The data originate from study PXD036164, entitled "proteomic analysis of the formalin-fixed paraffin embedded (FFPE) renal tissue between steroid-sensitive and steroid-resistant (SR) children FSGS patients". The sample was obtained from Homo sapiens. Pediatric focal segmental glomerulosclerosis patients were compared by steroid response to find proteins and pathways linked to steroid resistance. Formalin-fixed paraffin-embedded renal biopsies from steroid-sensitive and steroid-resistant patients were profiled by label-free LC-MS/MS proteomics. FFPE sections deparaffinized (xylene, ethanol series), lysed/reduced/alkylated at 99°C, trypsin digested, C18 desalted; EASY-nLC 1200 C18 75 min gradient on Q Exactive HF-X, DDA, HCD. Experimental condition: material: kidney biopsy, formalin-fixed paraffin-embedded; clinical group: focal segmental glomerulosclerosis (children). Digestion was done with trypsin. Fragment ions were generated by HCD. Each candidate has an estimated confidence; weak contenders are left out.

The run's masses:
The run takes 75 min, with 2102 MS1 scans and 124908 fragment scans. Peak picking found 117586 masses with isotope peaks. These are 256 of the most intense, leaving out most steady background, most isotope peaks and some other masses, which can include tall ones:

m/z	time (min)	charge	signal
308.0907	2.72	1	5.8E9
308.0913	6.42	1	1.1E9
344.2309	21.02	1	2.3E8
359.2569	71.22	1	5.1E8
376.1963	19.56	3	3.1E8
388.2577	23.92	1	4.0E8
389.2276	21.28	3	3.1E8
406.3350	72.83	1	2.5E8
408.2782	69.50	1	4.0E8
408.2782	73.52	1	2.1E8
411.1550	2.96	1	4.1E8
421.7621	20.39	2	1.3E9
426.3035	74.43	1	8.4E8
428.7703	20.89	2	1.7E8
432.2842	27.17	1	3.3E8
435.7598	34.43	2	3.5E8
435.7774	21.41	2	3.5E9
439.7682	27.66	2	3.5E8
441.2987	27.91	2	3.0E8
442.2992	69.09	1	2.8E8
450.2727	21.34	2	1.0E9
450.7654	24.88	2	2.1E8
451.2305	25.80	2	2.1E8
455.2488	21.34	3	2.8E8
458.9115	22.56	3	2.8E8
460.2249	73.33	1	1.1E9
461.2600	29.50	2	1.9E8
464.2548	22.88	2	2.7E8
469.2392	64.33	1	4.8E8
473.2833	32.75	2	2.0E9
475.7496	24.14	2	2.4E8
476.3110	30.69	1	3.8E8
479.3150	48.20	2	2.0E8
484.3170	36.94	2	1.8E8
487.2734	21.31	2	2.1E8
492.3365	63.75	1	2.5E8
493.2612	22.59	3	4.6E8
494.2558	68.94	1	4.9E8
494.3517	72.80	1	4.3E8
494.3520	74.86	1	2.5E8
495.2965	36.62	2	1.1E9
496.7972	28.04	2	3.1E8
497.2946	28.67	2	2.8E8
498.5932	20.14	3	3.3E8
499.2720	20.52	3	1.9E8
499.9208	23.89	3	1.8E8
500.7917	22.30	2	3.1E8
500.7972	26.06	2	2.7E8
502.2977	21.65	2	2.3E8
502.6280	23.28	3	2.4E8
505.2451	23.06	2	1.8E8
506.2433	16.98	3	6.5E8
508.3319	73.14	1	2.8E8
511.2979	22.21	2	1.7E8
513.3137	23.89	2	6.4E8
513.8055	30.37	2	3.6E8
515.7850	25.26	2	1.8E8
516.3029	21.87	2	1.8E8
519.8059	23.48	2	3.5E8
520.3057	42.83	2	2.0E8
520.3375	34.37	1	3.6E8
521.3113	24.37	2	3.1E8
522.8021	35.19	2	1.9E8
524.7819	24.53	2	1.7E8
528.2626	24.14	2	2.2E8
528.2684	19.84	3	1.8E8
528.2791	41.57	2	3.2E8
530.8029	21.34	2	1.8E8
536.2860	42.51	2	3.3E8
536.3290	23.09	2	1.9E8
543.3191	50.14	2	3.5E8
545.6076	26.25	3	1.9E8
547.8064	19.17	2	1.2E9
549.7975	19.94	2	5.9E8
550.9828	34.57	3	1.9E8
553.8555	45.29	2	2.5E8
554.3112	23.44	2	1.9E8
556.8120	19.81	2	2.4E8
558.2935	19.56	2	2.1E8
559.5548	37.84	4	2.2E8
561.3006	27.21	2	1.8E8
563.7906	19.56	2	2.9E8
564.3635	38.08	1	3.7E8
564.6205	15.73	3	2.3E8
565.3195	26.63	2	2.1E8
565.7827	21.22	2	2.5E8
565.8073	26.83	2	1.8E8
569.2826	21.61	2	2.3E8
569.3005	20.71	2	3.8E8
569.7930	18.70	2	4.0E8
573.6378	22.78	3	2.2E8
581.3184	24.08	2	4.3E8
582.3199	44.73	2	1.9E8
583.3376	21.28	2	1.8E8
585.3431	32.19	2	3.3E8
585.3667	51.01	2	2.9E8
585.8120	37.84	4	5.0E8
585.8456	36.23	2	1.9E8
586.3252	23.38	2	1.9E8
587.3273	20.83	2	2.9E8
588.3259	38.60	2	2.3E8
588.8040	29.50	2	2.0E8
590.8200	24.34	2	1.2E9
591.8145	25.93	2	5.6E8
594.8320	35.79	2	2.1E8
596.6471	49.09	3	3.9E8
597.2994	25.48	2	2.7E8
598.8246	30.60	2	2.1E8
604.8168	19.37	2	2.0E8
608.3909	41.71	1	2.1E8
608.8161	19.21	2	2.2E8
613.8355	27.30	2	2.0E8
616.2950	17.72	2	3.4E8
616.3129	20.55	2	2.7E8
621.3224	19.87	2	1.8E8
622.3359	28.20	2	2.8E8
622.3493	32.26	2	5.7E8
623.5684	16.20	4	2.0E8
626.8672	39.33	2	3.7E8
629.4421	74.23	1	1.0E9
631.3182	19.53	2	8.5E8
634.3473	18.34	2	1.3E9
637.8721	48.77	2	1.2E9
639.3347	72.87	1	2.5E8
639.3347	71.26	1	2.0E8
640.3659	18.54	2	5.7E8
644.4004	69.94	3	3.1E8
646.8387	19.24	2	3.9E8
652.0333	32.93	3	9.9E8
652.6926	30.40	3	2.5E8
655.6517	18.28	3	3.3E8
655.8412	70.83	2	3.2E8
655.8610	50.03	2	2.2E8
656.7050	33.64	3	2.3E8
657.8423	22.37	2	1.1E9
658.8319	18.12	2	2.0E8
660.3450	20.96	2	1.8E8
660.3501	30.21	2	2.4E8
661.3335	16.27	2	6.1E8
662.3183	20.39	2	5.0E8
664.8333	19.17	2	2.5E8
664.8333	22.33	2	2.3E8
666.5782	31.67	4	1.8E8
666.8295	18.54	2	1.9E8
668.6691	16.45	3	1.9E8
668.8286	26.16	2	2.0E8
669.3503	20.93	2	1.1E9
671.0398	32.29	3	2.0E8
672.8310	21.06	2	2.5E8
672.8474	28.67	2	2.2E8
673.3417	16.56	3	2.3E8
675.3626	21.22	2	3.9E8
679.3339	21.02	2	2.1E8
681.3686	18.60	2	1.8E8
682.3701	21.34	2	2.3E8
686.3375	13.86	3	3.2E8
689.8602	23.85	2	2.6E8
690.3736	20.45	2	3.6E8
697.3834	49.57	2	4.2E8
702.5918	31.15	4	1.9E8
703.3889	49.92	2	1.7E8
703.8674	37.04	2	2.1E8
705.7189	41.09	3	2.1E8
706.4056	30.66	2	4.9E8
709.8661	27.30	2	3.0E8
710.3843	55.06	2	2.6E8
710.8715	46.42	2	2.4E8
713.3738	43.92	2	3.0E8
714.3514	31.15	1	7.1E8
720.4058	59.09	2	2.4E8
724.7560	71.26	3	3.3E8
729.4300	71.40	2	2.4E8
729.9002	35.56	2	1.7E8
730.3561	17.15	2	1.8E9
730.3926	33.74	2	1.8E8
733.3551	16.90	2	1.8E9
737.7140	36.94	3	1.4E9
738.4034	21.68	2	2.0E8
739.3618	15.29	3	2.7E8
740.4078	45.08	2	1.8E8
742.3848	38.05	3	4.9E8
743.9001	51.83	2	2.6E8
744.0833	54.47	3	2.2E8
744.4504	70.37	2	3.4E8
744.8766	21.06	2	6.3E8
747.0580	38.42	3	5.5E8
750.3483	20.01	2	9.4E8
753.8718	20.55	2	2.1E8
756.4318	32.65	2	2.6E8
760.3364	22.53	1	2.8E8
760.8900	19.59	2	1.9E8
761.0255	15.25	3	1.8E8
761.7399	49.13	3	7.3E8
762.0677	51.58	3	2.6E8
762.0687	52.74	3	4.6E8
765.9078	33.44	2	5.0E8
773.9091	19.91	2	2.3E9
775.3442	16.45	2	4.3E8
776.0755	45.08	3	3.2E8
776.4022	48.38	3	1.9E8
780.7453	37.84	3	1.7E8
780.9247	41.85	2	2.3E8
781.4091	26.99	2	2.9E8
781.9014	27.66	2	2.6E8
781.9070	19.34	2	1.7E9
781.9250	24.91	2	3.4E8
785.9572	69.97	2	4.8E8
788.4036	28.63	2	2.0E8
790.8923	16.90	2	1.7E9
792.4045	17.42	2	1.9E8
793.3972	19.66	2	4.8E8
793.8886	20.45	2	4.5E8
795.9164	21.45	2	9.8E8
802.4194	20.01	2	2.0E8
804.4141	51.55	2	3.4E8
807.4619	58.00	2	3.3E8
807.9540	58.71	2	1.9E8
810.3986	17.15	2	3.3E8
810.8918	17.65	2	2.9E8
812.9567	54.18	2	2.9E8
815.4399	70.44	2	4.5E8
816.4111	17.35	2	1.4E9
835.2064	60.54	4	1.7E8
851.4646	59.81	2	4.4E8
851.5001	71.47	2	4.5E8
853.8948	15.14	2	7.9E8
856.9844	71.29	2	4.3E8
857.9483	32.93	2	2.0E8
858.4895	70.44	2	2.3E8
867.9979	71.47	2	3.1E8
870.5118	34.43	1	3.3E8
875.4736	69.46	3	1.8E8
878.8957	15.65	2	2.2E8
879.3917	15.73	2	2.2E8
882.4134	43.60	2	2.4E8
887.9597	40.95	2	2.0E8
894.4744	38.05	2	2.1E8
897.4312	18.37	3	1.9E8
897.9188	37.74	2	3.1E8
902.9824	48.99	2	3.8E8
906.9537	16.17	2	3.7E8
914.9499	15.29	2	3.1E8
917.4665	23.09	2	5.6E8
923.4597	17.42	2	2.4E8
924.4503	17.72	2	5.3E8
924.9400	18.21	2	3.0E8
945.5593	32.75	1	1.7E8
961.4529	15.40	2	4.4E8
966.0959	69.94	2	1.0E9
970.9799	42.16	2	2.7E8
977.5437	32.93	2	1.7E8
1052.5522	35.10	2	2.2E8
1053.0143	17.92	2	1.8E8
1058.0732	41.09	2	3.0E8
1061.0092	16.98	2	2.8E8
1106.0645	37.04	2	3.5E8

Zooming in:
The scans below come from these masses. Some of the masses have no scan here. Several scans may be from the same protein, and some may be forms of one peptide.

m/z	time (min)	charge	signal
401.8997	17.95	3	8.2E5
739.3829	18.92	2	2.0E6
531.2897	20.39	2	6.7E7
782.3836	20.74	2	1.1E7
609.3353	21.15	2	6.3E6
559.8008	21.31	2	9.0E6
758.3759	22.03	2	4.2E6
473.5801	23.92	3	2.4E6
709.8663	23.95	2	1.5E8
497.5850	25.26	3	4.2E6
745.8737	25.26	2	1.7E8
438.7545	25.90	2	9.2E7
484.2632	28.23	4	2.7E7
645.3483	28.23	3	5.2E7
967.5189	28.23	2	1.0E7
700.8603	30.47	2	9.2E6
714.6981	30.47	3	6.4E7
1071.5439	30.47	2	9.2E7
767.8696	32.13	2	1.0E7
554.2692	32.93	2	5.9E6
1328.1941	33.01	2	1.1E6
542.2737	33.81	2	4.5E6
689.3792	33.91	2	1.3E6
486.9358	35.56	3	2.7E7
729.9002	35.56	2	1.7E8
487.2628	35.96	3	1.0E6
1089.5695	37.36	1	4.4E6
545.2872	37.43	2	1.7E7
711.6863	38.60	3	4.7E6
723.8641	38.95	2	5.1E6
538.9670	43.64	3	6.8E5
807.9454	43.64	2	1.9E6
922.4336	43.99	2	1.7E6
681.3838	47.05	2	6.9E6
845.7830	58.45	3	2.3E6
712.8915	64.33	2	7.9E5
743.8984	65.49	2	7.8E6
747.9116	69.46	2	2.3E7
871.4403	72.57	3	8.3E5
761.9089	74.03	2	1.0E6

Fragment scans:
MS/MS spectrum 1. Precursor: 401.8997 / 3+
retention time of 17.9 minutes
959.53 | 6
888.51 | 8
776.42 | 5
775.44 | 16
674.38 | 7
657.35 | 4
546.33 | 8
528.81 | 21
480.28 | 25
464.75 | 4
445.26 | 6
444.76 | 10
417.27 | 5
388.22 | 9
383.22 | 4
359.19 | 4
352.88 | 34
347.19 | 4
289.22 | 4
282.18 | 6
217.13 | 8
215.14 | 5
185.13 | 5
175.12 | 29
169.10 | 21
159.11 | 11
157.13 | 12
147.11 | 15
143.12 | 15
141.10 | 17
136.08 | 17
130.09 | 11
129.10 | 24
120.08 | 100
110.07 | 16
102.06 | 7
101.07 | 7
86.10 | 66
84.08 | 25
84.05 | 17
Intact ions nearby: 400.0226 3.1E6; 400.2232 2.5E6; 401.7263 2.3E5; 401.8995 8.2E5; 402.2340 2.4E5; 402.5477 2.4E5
Ion assignments:
147.11	y1
289.22	y2
417.27	y3
546.33	y4
674.38	y5
775.44	y6
388.22	y6^2
888.51	y7
444.76	y7^2
480.28	y8^2
528.81	y9^2
352.88	y9^3
129.10	y1-H2O
130.09	y1-NH3
657.35	y5-NH3
217.13	a2
141.10	int(PA-CO)
157.13	int(AL-CO)
169.10	int(PA)
185.13	int(AL)
84.05	imm E-H2O
84.08	imm K-NH3
86.10	imm L/I
101.07	imm Q
102.06	imm E
120.08	imm F
Interpretation: FPALTQEQK(me)K
Probability correct: 85%
Protein: Fructose-bisphosphate aldolase B (ALDOB, P05062)

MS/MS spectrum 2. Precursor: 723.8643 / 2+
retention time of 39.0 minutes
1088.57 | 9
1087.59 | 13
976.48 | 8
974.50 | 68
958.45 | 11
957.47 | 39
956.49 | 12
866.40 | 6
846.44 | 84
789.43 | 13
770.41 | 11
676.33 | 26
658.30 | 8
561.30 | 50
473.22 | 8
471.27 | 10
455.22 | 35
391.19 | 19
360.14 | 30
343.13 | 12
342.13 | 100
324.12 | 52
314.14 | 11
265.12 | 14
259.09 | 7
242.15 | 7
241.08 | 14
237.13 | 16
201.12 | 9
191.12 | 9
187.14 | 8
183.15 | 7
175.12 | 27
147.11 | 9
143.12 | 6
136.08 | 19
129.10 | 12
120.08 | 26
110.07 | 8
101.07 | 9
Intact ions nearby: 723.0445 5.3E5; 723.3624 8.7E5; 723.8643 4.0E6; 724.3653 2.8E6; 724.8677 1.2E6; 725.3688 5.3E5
Ion assignments:
175.12	y1
391.19	y3
561.30	y5
676.33	y6
846.44	y8
974.50	y9
1087.59	y10
259.09	b2
360.14	b3
473.22	b4
658.30	b6
956.49	y9-H2O
957.47	y9-NH3
241.08	b2-H2O
342.13	b3-H2O
455.22	b4-H2O
201.12	int(LS)
242.15	int(IQ)
101.07	imm Q
Interpretation: (fo)-ETTIQGLDGLSER
Probability correct: 90%
Protein: Fructose-bisphosphate aldolase B (ALDOB, P05062)

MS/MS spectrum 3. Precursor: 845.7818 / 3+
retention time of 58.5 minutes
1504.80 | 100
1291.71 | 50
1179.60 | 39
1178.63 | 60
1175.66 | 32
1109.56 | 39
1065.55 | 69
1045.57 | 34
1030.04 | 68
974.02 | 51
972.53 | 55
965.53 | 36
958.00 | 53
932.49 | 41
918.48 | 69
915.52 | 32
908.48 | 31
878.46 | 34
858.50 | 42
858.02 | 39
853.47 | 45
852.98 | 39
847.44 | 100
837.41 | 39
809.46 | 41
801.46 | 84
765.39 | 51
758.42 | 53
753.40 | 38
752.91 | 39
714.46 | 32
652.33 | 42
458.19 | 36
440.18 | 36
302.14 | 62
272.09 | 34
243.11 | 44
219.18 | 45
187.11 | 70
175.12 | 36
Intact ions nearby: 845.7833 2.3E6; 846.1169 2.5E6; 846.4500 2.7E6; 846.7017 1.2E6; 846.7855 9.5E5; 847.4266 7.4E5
Ion assignments:
918.48	y7
1065.55	y8
1178.63	y9
1291.71	y10
752.91	y13^2
809.46	y14^2
852.98	y15^2
974.02	y17^2
187.11	b2
302.14	b3
908.48	y16-NH3^2
965.53	y17-NH3^2
458.19	b5-H2O
Interpretation: SVDSSINQSIGGVILFHETLYQK
Probability correct: 90%
Protein: Fructose-bisphosphate aldolase B (ALDOB, P05062)

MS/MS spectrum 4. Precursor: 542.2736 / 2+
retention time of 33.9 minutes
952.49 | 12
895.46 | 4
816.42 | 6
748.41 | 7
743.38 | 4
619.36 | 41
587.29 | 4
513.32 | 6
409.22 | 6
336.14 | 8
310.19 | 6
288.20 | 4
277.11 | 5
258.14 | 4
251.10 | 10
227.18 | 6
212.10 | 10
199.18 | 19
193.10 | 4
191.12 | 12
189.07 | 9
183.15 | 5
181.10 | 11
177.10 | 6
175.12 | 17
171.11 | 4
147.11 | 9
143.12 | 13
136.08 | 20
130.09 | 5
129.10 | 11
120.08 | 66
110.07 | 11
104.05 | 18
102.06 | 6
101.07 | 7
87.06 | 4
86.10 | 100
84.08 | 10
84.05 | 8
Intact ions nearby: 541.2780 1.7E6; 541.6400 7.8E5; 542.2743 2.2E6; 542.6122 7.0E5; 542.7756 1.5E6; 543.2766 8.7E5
Ion assignments:
175.12	y1
409.22	y3
619.36	y5
310.19	y5^2
748.41	y6
895.46	y7
952.49	y8
189.07	b2
336.14	b3
84.05	imm E-H2O
86.10	imm L/I
102.06	imm E
104.05	imm M
120.08	imm F
136.08	imm Y
Interpretation: MGFEPLAYR
Probability correct: 99%
Protein: 4-hydroxyphenylpyruvate dioxygenase (HPD, P32754)

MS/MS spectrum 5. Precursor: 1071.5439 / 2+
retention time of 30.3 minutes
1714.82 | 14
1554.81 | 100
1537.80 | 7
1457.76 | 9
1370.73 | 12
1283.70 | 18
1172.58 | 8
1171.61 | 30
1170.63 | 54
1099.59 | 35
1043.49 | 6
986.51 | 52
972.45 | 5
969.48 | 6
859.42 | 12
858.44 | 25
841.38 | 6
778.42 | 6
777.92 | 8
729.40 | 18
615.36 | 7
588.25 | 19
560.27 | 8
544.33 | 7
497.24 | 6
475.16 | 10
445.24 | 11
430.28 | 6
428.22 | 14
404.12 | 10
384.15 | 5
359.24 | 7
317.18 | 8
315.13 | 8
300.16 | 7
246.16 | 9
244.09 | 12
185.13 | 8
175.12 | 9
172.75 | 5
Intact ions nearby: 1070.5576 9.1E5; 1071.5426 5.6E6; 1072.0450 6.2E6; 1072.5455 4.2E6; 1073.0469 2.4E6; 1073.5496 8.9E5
Ion assignments:
175.12	y1
359.24	y3
430.28	y4
615.36	y6
729.40	y7
858.44	y8
986.51	y9
1099.59	y10
1170.63	y11
1283.70	y12
1370.73	y13
1457.76	y14
1554.81	y15
777.92	y15^2
185.13	b2
300.16	b3
428.22	b4
588.25	b5
972.45	b9
1043.49	b10
969.48	y9-NH3
1537.80	y15-NH3
244.09	int(DQ)
315.13	int(ADQ)
404.12	int(DQC(cam))
475.16	int(ADQC(cam))
Interpretation: IADQC(cam)PSSLAIQENANALAR
Probability correct: 99%
Protein: Fructose-bisphosphate aldolase B (ALDOB, P05062)

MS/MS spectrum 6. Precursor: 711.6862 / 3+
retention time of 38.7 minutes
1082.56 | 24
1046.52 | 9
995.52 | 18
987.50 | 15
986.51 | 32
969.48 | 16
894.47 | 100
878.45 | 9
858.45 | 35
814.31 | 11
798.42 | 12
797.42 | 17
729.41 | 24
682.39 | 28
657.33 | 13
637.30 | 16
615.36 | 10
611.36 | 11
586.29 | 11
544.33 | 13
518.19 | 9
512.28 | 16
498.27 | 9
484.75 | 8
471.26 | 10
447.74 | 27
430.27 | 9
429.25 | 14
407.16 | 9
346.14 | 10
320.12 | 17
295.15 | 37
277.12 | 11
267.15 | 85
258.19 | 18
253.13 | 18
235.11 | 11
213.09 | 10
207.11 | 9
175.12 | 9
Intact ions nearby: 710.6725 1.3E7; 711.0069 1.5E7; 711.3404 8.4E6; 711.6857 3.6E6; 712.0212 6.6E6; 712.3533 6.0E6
Ion assignments:
175.12	y1
544.33	y5
615.36	y6
729.41	y7
858.45	y8
986.51	y9
969.48	y9-NH3
484.75	y9-H2O^2
1082.56	y10-NH3
Interpretation: IADQC(triox)PSSLAIQENANALAR
Probability correct: 35%
Protein: Fructose-bisphosphate aldolase B (ALDOB, P05062), if the peptide is right

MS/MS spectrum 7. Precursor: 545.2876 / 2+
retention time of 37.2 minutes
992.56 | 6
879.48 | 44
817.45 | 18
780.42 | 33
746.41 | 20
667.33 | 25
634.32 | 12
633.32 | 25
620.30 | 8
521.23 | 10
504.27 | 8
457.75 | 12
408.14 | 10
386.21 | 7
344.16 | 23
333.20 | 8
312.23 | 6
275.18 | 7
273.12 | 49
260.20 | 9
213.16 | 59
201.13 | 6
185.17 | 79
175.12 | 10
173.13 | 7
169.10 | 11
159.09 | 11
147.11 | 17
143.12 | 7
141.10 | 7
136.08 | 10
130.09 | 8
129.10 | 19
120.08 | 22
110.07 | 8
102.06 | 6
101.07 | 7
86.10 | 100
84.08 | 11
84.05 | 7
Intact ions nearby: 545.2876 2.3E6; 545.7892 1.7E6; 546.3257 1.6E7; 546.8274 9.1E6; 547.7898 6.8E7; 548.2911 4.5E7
Ion assignments:
147.11	y1
275.18	y2
633.32	y5
746.41	y6
817.45	y7
457.75	y8^2
273.12	b2
344.16	b3
129.10	y1-H2O
130.09	y1-NH3
386.21	y3-H2O
141.10	int(PA-CO)
169.10	int(PA)
84.05	imm E-H2O
84.08	imm K-NH3
86.10	imm L/I
101.07	imm Q
102.06	imm E
120.08	imm F
Interpretation: (fo)-FPALTQEQK
Probability correct: 85%
Protein: Fructose-bisphosphate aldolase B (ALDOB, P05062)

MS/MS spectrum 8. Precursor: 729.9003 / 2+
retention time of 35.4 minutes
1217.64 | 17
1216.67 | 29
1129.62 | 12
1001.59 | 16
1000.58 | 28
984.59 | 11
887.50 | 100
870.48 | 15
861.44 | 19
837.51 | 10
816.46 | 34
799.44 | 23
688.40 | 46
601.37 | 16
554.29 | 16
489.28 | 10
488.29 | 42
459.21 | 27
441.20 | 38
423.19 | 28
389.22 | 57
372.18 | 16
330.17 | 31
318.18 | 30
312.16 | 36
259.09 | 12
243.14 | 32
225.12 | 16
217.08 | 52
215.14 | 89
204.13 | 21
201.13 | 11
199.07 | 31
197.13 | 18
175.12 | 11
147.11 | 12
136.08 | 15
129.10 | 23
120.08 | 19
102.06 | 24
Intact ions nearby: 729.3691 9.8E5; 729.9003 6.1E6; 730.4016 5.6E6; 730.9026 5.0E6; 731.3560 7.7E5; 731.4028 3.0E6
Ion assignments:
147.11	y1
204.13	y2
318.18	y3
389.22	y4
488.29	y5
601.37	y6
688.40	y7
816.46	y8
887.50	y9
1000.58	y10
1129.62	y11
1216.67	y12
330.17	b3
459.21	b4
129.10	y1-H2O
372.18	y4-NH3
799.44	y8-NH3
870.48	y9-NH3
225.12	b2-H2O
312.16	b3-H2O
441.20	b4-H2O
554.29	b5-H2O
102.06	a1
215.14	a2
199.07	int(SE-H2O)
201.13	int(LS)
217.08	int(SE)
Interpretation: ELSEIAQSIVANGK
Probability correct: 99%
Protein: Fructose-bisphosphate aldolase B (ALDOB, P05062)

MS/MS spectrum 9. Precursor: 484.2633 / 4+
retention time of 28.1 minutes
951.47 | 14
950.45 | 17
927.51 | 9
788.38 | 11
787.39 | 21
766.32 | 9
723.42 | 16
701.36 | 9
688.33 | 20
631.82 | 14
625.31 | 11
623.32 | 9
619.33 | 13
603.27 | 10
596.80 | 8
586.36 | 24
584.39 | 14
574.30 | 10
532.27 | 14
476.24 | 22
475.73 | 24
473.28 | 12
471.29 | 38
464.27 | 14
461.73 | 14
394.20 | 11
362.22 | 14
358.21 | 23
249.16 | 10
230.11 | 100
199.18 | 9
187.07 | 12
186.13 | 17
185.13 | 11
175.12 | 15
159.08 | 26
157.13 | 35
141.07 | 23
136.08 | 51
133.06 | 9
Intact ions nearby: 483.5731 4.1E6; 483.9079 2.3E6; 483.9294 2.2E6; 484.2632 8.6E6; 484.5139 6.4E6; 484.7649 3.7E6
Ion assignments:
133.06	y1
230.11	y2
358.21	y3
471.29	y4
185.13	b2
787.39	b7
394.20	b7^2
950.45	b8
475.73	b8^2
532.27	b9^2
596.80	b10^2
625.31	b11^2
157.13	a2
141.07	int(GT-H2O)
159.08	int(GT)
187.07	int(EG)
136.08	imm Y
Interpretation: ALNDHHVYLEGTLLKPN
Probability correct: 99%
Protein: Fructose-bisphosphate aldolase B (ALDOB, P05062)

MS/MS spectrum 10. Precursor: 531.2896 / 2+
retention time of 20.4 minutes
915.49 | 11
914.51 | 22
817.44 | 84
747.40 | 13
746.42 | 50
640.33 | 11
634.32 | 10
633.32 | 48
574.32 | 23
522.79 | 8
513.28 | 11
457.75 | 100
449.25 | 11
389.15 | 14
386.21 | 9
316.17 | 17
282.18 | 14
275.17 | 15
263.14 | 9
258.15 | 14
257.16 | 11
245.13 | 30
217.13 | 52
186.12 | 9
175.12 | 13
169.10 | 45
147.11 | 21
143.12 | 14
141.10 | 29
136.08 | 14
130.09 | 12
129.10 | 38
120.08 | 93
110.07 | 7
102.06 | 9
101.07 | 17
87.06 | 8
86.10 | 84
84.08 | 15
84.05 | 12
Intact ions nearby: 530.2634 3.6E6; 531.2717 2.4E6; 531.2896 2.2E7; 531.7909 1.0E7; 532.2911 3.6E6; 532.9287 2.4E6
Relative to scan 7, this peptide measures about 28.00 Da lighter. Shared peaks include that scan's y1, y2, y5, y6, y7 and y8^2. Moved by the same mass: scan 7's b2 to 245.13, b3 to 316.17.
Ion assignments:
147.11	y1
275.17	y2
633.32	y5
746.42	y6
817.44	y7
914.51	y8
457.75	y8^2
245.13	b2
316.17	b3
129.10	y1-H2O
130.09	y1-NH3
257.16	y2-H2O
258.15	y2-NH3
386.21	y3-H2O
449.25	y8-NH3^2
217.13	a2
141.10	int(PA-CO)
169.10	int(PA)
282.18	int(PAL)
640.33	int(PALTQE)
84.05	imm E-H2O
84.08	imm K-NH3
86.10	imm L/I
101.07	imm Q
102.06	imm E
120.08	imm F
Interpretation: FPALTQEQK
Probability correct: 99%
Protein: Fructose-bisphosphate aldolase B (ALDOB, P05062)

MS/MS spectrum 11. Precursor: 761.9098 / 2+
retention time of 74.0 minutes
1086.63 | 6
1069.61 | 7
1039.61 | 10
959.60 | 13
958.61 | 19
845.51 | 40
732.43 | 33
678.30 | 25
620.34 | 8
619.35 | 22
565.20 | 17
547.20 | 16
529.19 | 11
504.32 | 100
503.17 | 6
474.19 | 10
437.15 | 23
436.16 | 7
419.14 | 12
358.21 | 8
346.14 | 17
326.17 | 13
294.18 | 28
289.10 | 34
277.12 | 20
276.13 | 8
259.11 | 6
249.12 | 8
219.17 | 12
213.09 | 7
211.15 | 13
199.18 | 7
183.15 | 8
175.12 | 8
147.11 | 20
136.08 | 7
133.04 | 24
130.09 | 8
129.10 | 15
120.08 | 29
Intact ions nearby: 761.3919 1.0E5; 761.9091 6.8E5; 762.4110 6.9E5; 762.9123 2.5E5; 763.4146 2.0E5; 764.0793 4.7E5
Ion assignments:
147.11	y1
294.18	y2
504.32	y4
619.35	y5
732.43	y6
845.51	y7
958.61	y8
277.12	b2
437.15	b3
565.20	b4
678.30	b5
129.10	y1-H2O
130.09	y1-NH3
358.21	y6-NH3^2
259.11	b2-H2O
419.14	b3-H2O
547.20	b4-H2O
249.12	a2
183.15	int(PI-CO)
211.15	int(PI)
213.09	int(DP)
289.10	int(C(cam)Q)
326.17	int(LDP)
436.16	int(FC(cam)Q)
120.08	imm F
133.04	imm C(cam)
Interpretation: (fo)-TFC(cam)QLILDPIFK
Probability correct: 85%
Protein: Elongation factor 2 (EEF2, P13639)

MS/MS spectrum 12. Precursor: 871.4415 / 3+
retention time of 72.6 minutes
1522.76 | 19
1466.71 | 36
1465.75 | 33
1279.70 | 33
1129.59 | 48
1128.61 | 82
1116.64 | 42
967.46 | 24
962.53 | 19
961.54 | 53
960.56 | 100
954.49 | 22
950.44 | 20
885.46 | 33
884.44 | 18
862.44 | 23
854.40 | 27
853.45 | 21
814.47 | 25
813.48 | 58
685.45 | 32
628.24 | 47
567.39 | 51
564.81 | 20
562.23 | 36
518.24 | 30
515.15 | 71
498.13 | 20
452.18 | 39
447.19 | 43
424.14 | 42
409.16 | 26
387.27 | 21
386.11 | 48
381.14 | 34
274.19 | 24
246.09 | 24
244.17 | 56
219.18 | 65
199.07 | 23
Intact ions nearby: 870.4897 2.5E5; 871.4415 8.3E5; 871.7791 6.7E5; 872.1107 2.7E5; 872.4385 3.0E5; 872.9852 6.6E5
Ion assignments:
244.17	y2
567.39	y5
1128.61	y10
564.81	y10^2
246.09	b2
409.16	b3
967.46	b8
562.23	b5-NH3
950.44	b8-NH3
447.19	int(PGYE)
Interpretation: MNYIGQFLPGYEAPAFMDPLLPK
Probability correct: 90%
Protein: 4-hydroxyphenylpyruvate dioxygenase (HPD, P32754)

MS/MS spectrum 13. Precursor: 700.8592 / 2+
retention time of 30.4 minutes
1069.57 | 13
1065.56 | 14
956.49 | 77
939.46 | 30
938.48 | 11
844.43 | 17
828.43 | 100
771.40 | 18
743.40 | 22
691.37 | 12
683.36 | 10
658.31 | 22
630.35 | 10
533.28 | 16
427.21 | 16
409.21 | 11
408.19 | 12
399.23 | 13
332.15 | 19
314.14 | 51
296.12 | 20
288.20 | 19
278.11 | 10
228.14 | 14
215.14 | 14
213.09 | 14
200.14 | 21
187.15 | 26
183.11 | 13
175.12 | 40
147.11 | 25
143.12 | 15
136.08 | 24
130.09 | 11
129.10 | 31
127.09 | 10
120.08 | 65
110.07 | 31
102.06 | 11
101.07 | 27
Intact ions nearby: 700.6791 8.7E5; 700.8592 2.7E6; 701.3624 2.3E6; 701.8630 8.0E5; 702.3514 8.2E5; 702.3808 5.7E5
Ion assignments:
175.12	y1
658.31	y6
771.40	y7
828.43	y8
956.49	y9
1069.57	y10
332.15	b3
743.40	b7
938.48	y9-H2O
939.46	y9-NH3
213.09	b2-H2O
314.14	b3-H2O
427.21	b4-H2O
102.06	a1
187.15	int(TI-CO)
215.14	int(TI)
101.07	imm Q
Interpretation: ETTIQGLD(-h2o)GLSER
Probability correct: 55%
Not ruled out: ETTIQGLDGLSE(-h2o)R 20%; ETTIQGLDGLS(-h2o)ER 10%
Protein: Fructose-bisphosphate aldolase B (ALDOB, P05062)

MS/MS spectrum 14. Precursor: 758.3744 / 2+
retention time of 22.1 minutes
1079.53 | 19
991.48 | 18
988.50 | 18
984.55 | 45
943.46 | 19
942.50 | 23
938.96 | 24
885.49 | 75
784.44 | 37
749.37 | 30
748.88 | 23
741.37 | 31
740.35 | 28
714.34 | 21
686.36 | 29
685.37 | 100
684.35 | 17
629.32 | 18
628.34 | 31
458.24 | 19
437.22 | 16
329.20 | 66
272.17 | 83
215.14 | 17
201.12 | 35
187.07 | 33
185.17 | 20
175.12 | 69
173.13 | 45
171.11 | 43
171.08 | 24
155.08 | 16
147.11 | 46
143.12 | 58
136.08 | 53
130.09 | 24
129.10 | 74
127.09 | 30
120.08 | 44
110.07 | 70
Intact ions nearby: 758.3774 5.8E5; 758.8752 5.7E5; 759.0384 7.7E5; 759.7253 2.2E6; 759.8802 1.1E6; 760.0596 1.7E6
Ion assignments:
175.12	y1
329.20	y3
458.24	y4
628.34	y6
685.37	y7
784.44	y8
885.49	y9
984.55	y10
187.07	b2
749.37	precursor-H2O^2
Interpretation: GEESEVTVGGLEPGR
Probability correct: 99%
Protein: Tenascin-X (TNXB, P22105)

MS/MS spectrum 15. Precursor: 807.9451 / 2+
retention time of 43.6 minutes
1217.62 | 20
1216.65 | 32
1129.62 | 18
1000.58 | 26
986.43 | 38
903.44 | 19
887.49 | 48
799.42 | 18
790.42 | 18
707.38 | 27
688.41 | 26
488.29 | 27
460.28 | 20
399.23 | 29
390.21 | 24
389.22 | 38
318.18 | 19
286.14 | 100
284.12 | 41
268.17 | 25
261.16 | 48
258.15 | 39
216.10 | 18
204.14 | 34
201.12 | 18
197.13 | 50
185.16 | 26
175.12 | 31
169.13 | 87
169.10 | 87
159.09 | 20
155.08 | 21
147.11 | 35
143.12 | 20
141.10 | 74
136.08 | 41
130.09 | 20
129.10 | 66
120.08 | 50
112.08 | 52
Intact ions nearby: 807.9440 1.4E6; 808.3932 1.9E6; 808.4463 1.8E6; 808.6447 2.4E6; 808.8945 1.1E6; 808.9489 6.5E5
Against scan 8, this peptide measures about 156.09 Da heavier. Recurring here: scan 8's y3, y4, y5, y7, y9, y10, y11 and y12.
Ion assignments:
147.11	y1
204.14	y2
318.18	y3
389.22	y4
488.29	y5
688.41	y7
887.49	y9
1000.58	y10
1129.62	y11
1216.65	y12
286.14	b2
399.23	b3
799.42	b7
130.09	y1-NH3
129.10	a1
258.15	a2
Interpretation: K(fo)ELSEIAQSIVANGK
Probability correct: 90%
Protein: Fructose-bisphosphate aldolase B (ALDOB, P05062)

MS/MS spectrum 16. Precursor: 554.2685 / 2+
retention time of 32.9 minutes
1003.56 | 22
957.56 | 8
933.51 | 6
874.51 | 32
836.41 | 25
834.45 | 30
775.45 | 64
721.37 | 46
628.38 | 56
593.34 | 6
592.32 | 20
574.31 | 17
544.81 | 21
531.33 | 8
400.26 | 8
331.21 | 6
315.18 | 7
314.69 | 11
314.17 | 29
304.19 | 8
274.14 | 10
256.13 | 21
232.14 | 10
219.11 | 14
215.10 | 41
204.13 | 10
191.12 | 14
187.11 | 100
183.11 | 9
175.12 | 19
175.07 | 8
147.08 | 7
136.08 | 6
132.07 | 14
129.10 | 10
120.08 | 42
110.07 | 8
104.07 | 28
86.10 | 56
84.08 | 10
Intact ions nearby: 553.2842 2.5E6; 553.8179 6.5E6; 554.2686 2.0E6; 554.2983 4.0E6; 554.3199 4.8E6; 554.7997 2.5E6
Ion assignments:
175.12	y1
574.31	y4
721.37	y5
836.41	y6
120.08	imm F
Interpretation: DGVDFGK(fo)WR
Probability correct: 90%
Protein: Fructose-bisphosphate aldolase B (ALDOB, P05062)

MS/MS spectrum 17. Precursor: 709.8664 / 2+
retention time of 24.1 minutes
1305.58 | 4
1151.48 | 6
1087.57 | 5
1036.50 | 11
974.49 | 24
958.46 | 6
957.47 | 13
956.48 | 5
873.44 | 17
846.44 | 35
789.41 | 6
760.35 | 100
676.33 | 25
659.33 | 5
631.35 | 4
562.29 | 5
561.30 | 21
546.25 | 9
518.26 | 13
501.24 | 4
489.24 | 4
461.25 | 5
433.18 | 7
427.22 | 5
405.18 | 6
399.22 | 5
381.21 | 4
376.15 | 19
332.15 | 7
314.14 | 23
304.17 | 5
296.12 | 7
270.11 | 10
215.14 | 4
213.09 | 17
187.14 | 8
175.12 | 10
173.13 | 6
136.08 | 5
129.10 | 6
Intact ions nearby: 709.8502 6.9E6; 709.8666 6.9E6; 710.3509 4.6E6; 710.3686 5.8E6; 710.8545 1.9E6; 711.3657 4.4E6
Relative to scan 2, this peptide measures about 28.00 Da lighter. Recurring here: scan 2's y1, y5, y6, y8, y9 and y10. Moved by the same mass: scan 2's b3 to 332.15.
Ion assignments:
175.12	y1
304.17	y2
561.30	y5
676.33	y6
789.41	y7
846.44	y8
974.49	y9
1087.57	y10
332.15	b3
956.48	y9-H2O
957.47	y9-NH3
213.09	b2-H2O
314.14	b3-H2O
427.22	b4-H2O
187.14	int(TI-CO)
215.14	int(TI)
399.22	int(LDGL)
Interpretation: ETTIQGLDGLSER
Probability correct: 99%
Protein: Fructose-bisphosphate aldolase B (ALDOB, P05062)

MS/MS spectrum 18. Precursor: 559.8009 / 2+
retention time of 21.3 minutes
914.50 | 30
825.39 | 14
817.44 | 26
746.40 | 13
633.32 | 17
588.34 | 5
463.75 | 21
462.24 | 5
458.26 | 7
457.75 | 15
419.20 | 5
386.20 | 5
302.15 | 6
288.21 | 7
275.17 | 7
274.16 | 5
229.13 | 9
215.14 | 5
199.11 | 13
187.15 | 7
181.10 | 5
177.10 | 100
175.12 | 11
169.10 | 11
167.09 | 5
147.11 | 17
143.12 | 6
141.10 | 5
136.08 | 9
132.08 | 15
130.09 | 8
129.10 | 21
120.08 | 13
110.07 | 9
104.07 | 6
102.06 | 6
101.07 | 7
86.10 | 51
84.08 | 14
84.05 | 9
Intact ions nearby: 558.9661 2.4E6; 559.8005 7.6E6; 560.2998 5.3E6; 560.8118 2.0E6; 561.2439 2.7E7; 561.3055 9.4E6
Relative to scan 10, the neutral mass is about 57.02 Da heavier. The peaks in common include that scan's y1, y2, y5, y6, y7, y8 and y8^2. Moved by the same mass: scan 10's b2 to 302.15.
Ion assignments:
147.11	y1
275.17	y2
633.32	y5
746.40	y6
817.44	y7
914.50	y8
457.75	y8^2
302.15	b2
129.10	y1-H2O
130.09	y1-NH3
177.10	a1
274.16	a2
141.10	int(PA-CO)
169.10	int(PA)
187.15	int(LT-CO)
215.14	int(LT)
84.05	imm E-H2O
84.08	imm K-NH3
86.10	imm L/I
101.07	imm Q
102.06	imm E
120.08	imm F
Interpretation: (cam)-FPALTQEQK
Probability correct: 85%
Protein: Fructose-bisphosphate aldolase B (ALDOB, P05062)

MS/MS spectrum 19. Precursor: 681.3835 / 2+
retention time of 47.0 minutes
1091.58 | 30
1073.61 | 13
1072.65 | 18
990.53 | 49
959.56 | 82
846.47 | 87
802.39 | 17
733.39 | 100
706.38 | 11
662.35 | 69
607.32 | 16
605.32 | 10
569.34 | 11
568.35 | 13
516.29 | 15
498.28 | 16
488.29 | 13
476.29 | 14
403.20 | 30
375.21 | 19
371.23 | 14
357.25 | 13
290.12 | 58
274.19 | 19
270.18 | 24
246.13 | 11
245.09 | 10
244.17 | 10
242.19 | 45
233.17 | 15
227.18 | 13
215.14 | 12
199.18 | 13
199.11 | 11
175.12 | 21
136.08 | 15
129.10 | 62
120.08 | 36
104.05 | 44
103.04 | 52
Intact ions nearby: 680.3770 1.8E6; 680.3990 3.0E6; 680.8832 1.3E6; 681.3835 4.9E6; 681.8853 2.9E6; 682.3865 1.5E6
Ion assignments:
175.12	y1
605.32	y5
662.35	y6
733.39	y7
846.47	y8
959.56	y9
1072.65	y10
290.12	b3
403.20	b4
516.29	b5
498.28	b5-H2O
375.21	a4
199.18	int(IL-CO)
215.14	int(IT)
227.18	int(IL)
104.05	imm M
Interpretation: TGMILLAGEITSR
Probability correct: 99%
Protein: S-adenosylmethionine synthase isoform type-2 (MAT2A, P31153)

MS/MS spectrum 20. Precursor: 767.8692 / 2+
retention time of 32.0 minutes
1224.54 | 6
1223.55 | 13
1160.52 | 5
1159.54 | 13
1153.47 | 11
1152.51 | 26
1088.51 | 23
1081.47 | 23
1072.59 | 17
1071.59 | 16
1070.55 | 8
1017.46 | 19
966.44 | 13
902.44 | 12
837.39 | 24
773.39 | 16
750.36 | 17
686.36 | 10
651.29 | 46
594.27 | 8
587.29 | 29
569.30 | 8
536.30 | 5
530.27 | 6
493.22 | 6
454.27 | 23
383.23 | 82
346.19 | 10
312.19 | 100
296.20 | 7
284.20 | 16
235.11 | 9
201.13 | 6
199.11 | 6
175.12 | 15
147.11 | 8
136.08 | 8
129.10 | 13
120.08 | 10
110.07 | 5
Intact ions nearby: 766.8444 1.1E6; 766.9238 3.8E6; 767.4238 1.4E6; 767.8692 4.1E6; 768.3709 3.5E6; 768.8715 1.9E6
Ion assignments:
175.12	y1
346.19	y3
493.22	y4
594.27	y5
651.29	y6
750.36	y7
837.39	y8
966.44	y9
1081.47	y10
1152.51	y11
199.11	b2
312.19	b3
383.23	b4
454.27	b5
569.30	b6
530.27	y5-CH4SO
587.29	y6-CH4SO
686.36	y7-CH4SO
773.39	y8-CH4SO
902.44	y9-CH4SO
1017.46	y10-CH4SO
1088.51	y11-CH4SO
1159.54	y12-CH4SO
284.20	a3
Interpretation: (fo)-GILAADESVGTM(ox)GNR
Probability correct: 90%
Protein: Fructose-bisphosphate aldolase B (ALDOB, P05062)

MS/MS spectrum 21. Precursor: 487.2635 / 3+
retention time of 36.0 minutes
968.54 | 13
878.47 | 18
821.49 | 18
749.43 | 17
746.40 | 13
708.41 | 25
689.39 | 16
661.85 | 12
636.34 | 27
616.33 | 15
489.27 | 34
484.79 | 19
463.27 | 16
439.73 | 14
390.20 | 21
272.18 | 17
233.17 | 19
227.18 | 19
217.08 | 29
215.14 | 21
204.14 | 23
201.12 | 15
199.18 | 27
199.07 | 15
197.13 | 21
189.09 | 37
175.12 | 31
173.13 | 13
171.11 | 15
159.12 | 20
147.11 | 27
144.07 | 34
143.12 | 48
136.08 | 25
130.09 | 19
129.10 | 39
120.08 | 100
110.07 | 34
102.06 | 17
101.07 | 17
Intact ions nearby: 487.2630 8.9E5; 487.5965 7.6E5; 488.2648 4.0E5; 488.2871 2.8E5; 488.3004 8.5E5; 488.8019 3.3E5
Against scan 8, the neutral mass is about 0.98 Da heavier. Shared peaks include that scan's y1 and y2. Moved by the same mass: scan 8's y4 to 390.20, y5 to 489.27, y7 to 689.39.
Ion assignments:
147.11	y1
204.14	y2
390.20	y4
489.27	y5
689.39	y7
129.10	y1-H2O
130.09	y1-NH3
102.06	a1
215.14	a2
101.07	imm Q
Interpretation: ELSEIAQSIVAN(deam)GK
Probability correct: 80%
Protein: Fructose-bisphosphate aldolase B (ALDOB, P05062), if the peptide is right

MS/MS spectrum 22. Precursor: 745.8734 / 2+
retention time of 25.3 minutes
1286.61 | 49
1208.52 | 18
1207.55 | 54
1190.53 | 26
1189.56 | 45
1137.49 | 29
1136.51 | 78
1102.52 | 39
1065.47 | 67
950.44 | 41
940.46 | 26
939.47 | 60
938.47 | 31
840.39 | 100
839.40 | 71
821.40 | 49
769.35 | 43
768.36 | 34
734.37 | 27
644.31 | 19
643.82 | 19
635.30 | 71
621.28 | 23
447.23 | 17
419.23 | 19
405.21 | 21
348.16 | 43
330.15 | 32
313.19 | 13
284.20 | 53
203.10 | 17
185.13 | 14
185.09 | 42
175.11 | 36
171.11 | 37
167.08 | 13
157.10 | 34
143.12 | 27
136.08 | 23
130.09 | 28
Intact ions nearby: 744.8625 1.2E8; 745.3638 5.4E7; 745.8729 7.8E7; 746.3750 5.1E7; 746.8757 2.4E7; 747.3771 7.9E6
Ion assignments:
635.30	y6
734.37	y7
821.40	y8
950.44	y9
1065.47	y10
1136.51	y11
1207.55	y12
171.11	b2
284.20	b3
1190.53	y12-NH3
143.12	a2
Interpretation: GILAADESVGTMGNR
Probability correct: 99%
Protein: Fructose-bisphosphate aldolase B (ALDOB, P05062)

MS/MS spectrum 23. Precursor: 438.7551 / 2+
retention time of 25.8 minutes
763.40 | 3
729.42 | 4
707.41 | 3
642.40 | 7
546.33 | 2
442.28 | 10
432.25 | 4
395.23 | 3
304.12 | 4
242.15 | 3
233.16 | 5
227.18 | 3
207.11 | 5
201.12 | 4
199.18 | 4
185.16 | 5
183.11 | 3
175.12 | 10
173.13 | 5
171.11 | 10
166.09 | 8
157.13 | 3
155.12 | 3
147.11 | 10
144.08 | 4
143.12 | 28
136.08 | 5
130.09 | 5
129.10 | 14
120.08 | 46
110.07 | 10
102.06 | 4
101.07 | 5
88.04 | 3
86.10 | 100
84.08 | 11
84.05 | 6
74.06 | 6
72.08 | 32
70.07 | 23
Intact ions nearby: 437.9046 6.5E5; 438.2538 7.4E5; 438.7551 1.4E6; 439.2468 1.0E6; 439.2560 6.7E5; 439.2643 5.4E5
Ion assignments:
175.12	y1
442.28	y4
642.40	y6
729.42	y7
304.12	b3-H2O
207.11	a2
143.12	int(LG-CO)
171.11	int(LG)
173.13	int(SL-CO)
183.11	int(SL-H2O)
201.12	int(SL)
70.07	imm P
86.10	imm L/I
120.08	imm F
Interpretation: FSSLPLGR
Probability correct: 60%

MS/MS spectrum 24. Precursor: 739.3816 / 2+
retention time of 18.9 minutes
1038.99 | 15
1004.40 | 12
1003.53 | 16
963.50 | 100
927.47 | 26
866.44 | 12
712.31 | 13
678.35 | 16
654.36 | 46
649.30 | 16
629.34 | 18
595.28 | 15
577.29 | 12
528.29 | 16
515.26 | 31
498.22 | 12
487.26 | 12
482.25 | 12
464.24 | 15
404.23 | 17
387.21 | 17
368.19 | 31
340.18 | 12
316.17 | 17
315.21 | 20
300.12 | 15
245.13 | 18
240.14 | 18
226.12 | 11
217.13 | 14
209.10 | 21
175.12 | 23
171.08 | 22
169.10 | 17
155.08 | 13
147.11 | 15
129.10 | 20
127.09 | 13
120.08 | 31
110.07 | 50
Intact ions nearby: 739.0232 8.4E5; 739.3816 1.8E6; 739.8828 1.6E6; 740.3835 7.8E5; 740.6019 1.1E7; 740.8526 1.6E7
Ion assignments:
147.11	y1
315.21	y3
654.36	y6
866.44	y8
963.50	y9
482.25	y9^2
245.13	b2
316.17	b3
387.21	b4
515.26	b5
129.10	y1-H2O
217.13	a2
169.10	int(PA)
226.12	int(QP)
368.19	int(PAAQ)
649.30	int(PPDPNQ)
120.08	imm F
Interpretation: FPAAQPPDPNQPAK
Probability correct: 99%
Protein: Dematin (DMTN, Q08495)

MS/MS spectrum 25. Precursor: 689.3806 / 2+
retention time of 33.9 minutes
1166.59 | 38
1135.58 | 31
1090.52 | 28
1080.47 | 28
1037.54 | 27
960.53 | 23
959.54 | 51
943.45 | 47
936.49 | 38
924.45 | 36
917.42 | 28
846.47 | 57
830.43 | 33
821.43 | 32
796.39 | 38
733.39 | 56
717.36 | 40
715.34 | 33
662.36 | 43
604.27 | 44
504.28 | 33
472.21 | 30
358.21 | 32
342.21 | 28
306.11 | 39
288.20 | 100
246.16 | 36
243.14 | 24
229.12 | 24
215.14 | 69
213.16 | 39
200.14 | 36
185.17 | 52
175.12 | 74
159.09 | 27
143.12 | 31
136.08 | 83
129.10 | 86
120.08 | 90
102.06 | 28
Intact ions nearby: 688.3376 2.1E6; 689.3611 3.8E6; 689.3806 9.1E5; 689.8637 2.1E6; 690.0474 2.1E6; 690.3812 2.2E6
Against scan 19, this peptide measures about 15.99 Da heavier. The peaks in common include that scan's y1, y6, y7, y8 and y9. Moved by the same mass: scan 19's b3 to 306.11.
Ion assignments:
175.12	y1
662.36	y6
733.39	y7
846.47	y8
959.54	y9
306.11	b3
102.06	imm E
Interpretation: TGM(ox)ILLAGEITSR
Probability correct: 99%
Protein: S-adenosylmethionine synthase isoform type-2 (MAT2A, P31153)
Apparently also in the isolation window: RAEDGSVIDYELIDQDAR, 3+, precursor 689.01. Ions: y2 246.16, b4 472.21, y5 604.27, b7 715.34, y6 717.36, b9 943.45

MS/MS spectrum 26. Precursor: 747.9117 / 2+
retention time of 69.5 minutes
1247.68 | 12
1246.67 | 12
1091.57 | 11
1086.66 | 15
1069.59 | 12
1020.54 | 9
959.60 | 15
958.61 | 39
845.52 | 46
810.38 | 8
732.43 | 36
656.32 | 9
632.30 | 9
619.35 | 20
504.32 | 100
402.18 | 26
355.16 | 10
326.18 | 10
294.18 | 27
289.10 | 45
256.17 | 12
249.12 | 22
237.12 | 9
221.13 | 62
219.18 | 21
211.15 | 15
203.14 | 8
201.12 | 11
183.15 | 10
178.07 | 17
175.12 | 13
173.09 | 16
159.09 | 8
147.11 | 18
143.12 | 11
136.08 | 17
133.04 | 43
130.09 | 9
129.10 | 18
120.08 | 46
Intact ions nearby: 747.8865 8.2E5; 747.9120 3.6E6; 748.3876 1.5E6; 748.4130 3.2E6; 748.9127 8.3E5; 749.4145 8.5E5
Relative to scan 11, this peptide measures about 28.00 Da lighter. The peaks in common include that scan's y1, y2, y4, y5, y6, y7 and y8. Moved by the same mass: that scan's b2 to 249.12.
Ion assignments:
147.11	y1
294.18	y2
504.32	y4
619.35	y5
732.43	y6
845.52	y7
958.61	y8
1086.66	y9
1246.67	y10
249.12	b2
129.10	y1-H2O
130.09	y1-NH3
221.13	a2
183.15	int(PI-CO)
211.15	int(PI)
289.10	int(C(cam)Q)
402.18	int(C(cam)QL)
120.08	imm F
133.04	imm C(cam)
1247.68	y10 isotope
Interpretation: TFC(cam)QLILDPIFK
Probability correct: 99%
Protein: Elongation factor 2 (EEF2, P13639)

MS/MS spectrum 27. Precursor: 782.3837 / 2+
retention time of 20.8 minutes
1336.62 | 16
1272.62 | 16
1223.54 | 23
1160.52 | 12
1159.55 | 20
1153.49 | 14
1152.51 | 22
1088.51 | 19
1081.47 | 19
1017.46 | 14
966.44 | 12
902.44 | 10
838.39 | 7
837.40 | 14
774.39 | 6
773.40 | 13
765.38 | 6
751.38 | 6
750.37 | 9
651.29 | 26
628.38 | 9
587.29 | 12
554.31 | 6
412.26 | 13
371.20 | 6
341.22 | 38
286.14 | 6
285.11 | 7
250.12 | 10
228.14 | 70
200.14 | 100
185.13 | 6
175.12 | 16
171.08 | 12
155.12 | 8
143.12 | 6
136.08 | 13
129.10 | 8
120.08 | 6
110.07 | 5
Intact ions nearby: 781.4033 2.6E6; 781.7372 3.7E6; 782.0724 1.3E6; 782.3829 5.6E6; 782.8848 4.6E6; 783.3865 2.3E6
Compared with scan 20, the neutral mass is about 29.03 Da heavier. Recurring here: scan 20's y1, y6, y7, y8, y9, y10 and y11. Shifted by that mass: that scan's b2 to 228.14, b3 to 341.22, b4 to 412.26.
Ion assignments:
175.12	y1
651.29	y6
750.37	y7
837.40	y8
966.44	y9
1081.47	y10
1152.51	y11
1223.54	y12
1336.62	y13
228.14	b2
341.22	b3
412.26	b4
587.29	y6-CH4SO
773.40	y8-CH4SO
902.44	y9-CH4SO
1088.51	y11-CH4SO
1159.55	y12-CH4SO
200.14	a2
185.13	int(LA)
Interpretation: (cam)-GILAADESVGTM(ox)GNR
Probability correct: 75%
Protein: Fructose-bisphosphate aldolase B (ALDOB, P05062), if the peptide is right

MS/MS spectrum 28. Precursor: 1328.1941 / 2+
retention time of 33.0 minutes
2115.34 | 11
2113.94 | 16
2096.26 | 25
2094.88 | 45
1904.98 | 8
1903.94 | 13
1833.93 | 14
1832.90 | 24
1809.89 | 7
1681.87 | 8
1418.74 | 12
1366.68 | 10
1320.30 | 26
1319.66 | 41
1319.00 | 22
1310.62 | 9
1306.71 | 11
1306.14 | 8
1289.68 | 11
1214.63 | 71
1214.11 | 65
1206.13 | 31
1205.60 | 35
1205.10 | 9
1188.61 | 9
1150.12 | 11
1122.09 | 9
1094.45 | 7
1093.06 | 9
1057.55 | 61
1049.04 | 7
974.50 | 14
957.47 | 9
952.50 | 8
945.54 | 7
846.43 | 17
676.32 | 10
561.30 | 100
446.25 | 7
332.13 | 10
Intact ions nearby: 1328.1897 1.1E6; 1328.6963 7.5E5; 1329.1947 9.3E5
Ion assignments:
561.30	y5
676.32	y6
846.43	y8
974.50	y9
1188.61	y11
1289.68	y12
1832.90	y17
1903.94	y18
952.50	y18^2
1057.55	y20^2
1093.06	y21^2
1150.12	y23^2
1214.11	y24^2
1366.68	b14
1681.87	b17
1809.89	b18
957.47	y9-NH3
1049.04	y20-NH3^2
1205.10	y24-H2O^2
1205.60	y24-NH3^2
1319.66	precursor-NH3^2
Interpretation: LDQGGAPLAGTNK(me)ETTIQGLDGLSER
Probability correct: 30%
Not ruled out: LDQGGAPLAGTNKE(me)TTIQGLDGLSER 10%
Protein: Fructose-bisphosphate aldolase B (ALDOB, P05062), if the peptide is right

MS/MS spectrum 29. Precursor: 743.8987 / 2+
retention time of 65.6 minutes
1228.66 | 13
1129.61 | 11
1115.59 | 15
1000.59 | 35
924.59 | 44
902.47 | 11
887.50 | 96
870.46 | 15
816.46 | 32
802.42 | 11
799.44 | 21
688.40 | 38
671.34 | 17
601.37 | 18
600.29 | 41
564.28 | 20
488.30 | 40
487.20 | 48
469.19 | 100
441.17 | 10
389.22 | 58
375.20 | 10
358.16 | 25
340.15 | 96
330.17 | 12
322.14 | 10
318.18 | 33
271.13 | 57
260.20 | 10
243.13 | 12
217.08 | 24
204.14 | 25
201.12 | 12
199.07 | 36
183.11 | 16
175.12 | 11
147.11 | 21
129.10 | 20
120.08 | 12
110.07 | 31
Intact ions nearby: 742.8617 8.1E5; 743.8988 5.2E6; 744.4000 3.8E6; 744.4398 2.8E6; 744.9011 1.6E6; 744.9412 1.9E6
Relative to scan 8, this peptide measures about 28.00 Da heavier. Recurring here: scan 8's y3, y4, y6, y7, y8, y9, y10 and y11. Moved by the same mass: scan 8's b3 to 358.16, b4 to 487.20.
Ion assignments:
147.11	y1
204.14	y2
318.18	y3
389.22	y4
601.37	y6
688.40	y7
816.46	y8
887.50	y9
1000.59	y10
1129.61	y11
271.13	b2
358.16	b3
487.20	b4
600.29	b5
129.10	y1-H2O
799.44	y8-NH3
870.46	y9-NH3
340.15	b3-H2O
469.19	b4-H2O
243.13	a2
330.17	a3
183.11	int(LS-H2O)
199.07	int(SE-H2O)
201.12	int(LS)
217.08	int(SE)
Interpretation: (fo)-ELSEIAQSIVANGK
Probability correct: 90%
Protein: Fructose-bisphosphate aldolase B (ALDOB, P05062)

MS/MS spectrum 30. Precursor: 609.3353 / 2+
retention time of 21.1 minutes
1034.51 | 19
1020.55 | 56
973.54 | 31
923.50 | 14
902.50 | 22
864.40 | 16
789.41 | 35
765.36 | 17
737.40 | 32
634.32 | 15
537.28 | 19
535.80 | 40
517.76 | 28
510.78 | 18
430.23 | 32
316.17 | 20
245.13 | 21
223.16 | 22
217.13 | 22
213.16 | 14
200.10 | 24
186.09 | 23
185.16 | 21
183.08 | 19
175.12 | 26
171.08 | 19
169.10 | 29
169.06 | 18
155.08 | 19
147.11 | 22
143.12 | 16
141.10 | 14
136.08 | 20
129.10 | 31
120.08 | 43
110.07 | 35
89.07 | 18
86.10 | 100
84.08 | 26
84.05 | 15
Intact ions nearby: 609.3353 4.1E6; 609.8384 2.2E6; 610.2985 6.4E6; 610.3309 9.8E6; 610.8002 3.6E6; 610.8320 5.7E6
Relative to scan 1, the neutral mass is about 13.98 Da heavier. Recurring here: scan 1's y1. Moved by the same mass, divided by the ion's charge: that scan's y6 to 789.41, y7 to 902.50, y9^2 to 535.80.
Ion assignments:
147.11	y1
789.41	y6
902.50	y7
973.54	y8
535.80	y9^2
245.13	b2
316.17	b3
129.10	y1-H2O
217.13	a2
84.05	imm E-H2O
84.08	imm K-NH3
86.10	imm L/I
120.08	imm F
Interpretation: FPALTQEQK(fo)K
Probability correct: 85%
Protein: Fructose-bisphosphate aldolase B (ALDOB, P05062)

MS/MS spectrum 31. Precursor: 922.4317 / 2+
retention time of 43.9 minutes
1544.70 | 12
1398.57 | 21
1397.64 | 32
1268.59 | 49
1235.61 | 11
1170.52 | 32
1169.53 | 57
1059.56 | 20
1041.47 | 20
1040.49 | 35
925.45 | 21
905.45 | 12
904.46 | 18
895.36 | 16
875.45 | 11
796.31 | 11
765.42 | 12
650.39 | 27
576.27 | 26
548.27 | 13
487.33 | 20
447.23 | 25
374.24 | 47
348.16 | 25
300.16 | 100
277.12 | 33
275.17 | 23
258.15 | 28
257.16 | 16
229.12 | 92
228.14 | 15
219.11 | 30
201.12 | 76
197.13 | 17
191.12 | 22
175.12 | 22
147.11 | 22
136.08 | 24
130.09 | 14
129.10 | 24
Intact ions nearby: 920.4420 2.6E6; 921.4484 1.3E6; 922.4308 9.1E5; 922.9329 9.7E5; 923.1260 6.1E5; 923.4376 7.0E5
Ion assignments:
147.11	y1
275.17	y2
374.24	y3
487.33	y4
650.39	y5
765.42	y6
925.45	y7
1040.49	y8
1169.53	y9
1268.59	y10
1397.64	y11
1544.70	y12
229.12	b2
300.16	b3
447.23	b4
576.27	b5
129.10	y1-H2O
130.09	y1-NH3
257.16	y2-H2O
258.15	y2-NH3
201.12	a2
548.27	a5
191.12	int(AF-CO)
219.11	int(AF)
228.14	int(VQ)
277.12	int(FE)
348.16	int(AFE)
136.08	imm Y
Interpretation: DIAFEVEDC(cam)DYIVQK
Probability correct: 99%
Protein: 4-hydroxyphenylpyruvate dioxygenase (HPD, P32754)

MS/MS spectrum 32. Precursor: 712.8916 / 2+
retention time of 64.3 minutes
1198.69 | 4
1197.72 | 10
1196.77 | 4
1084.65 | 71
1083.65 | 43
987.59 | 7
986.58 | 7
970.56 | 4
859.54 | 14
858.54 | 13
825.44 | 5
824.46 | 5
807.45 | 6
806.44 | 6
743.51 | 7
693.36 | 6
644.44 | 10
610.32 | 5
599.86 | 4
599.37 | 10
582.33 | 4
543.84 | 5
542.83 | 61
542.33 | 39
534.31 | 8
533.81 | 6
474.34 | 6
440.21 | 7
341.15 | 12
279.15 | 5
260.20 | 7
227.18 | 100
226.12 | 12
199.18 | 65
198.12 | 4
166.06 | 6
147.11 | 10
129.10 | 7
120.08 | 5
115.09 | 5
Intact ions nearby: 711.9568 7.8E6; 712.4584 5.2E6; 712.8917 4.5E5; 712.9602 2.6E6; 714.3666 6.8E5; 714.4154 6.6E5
Ion assignments: nothing assigned
Interpretation: no reliable match

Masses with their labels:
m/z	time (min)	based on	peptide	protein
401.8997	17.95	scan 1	FPALTQEQK(me)K	ALDOB
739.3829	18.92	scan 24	FPAAQPPDPNQPAK	DMTN
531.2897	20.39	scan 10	FPALTQEQK	ALDOB
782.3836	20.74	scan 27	(cam)-GILAADESVGTM(ox)GNR (uncertain)	ALDOB, if the peptide is right
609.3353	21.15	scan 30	FPALTQEQK(fo)K	ALDOB
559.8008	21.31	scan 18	(cam)-FPALTQEQK	ALDOB
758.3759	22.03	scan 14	GEESEVTVGGLEPGR	TNXB
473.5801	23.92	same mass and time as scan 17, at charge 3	ETTIQGLDGLSER	ALDOB
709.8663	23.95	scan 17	ETTIQGLDGLSER	ALDOB
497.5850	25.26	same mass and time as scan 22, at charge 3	GILAADESVGTMGNR	ALDOB
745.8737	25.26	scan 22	GILAADESVGTMGNR	ALDOB
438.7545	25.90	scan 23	FSSLPLGR (uncertain)	-
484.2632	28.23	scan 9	ALNDHHVYLEGTLLKPN	ALDOB
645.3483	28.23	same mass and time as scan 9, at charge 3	ALNDHHVYLEGTLLKPN	ALDOB
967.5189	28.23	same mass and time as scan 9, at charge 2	ALNDHHVYLEGTLLKPN	ALDOB
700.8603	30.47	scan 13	ETTIQGLD(-h2o)GLSER (site uncertain)	ALDOB
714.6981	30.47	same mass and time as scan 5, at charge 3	IADQC(cam)PSSLAIQENANALAR	ALDOB
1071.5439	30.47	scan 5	IADQC(cam)PSSLAIQENANALAR	ALDOB
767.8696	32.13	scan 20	(fo)-GILAADESVGTM(ox)GNR	ALDOB
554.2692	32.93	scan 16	DGVDFGK(fo)WR	ALDOB
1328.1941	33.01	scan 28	LDQGGAPLAGTNK(me)ETTIQGLDGLSER (only a guess)	ALDOB, if the peptide is right
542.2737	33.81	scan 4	MGFEPLAYR	HPD
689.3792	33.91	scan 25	TGM(ox)ILLAGEITSR	MAT2A
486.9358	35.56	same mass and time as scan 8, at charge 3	ELSEIAQSIVANGK	ALDOB
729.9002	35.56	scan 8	ELSEIAQSIVANGK	ALDOB
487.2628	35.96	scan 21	ELSEIAQSIVAN(deam)GK (uncertain)	ALDOB, if the peptide is right
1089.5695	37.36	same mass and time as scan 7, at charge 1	(fo)-FPALTQEQK	ALDOB
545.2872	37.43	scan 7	(fo)-FPALTQEQK	ALDOB
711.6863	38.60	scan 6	IADQC(triox)PSSLAIQENANALAR (only a guess)	ALDOB, if the peptide is right
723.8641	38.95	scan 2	(fo)-ETTIQGLDGLSER	ALDOB
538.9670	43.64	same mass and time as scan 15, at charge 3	K(fo)ELSEIAQSIVANGK	ALDOB
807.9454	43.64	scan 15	K(fo)ELSEIAQSIVANGK	ALDOB
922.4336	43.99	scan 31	DIAFEVEDC(cam)DYIVQK	HPD
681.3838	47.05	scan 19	TGMILLAGEITSR	MAT2A
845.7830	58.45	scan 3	SVDSSINQSIGGVILFHETLYQK	ALDOB
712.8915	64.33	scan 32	unknown	-
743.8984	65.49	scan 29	(fo)-ELSEIAQSIVANGK	ALDOB
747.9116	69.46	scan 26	TFC(cam)QLILDPIFK	EEF2
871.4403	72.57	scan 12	MNYIGQFLPGYEAPAFMDPLLPK	HPD
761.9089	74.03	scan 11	(fo)-TFC(cam)QLILDPIFK	EEF2

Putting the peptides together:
- Scans 1, 2, 3, 5, 7, 8, 9, 10, 13, 15, 16, 17, 18, 20, 22, 29 and 30: 10 peptides of Fructose-bisphosphate aldolase B (ALDOB, P05062). These scans cover residues 5-43, 65-87, 122-134, 141-149, 154-173 and 216-232 of its 364 residues. Scans 6, 21, 27 and 28 may belong here too.
- Scans 4, 12 and 31: 3 peptides of 4-hydroxyphenylpyruvate dioxygenase (HPD, P32754). These scans cover residues 40-48, 95-109 and 150-172 of its 393 residues.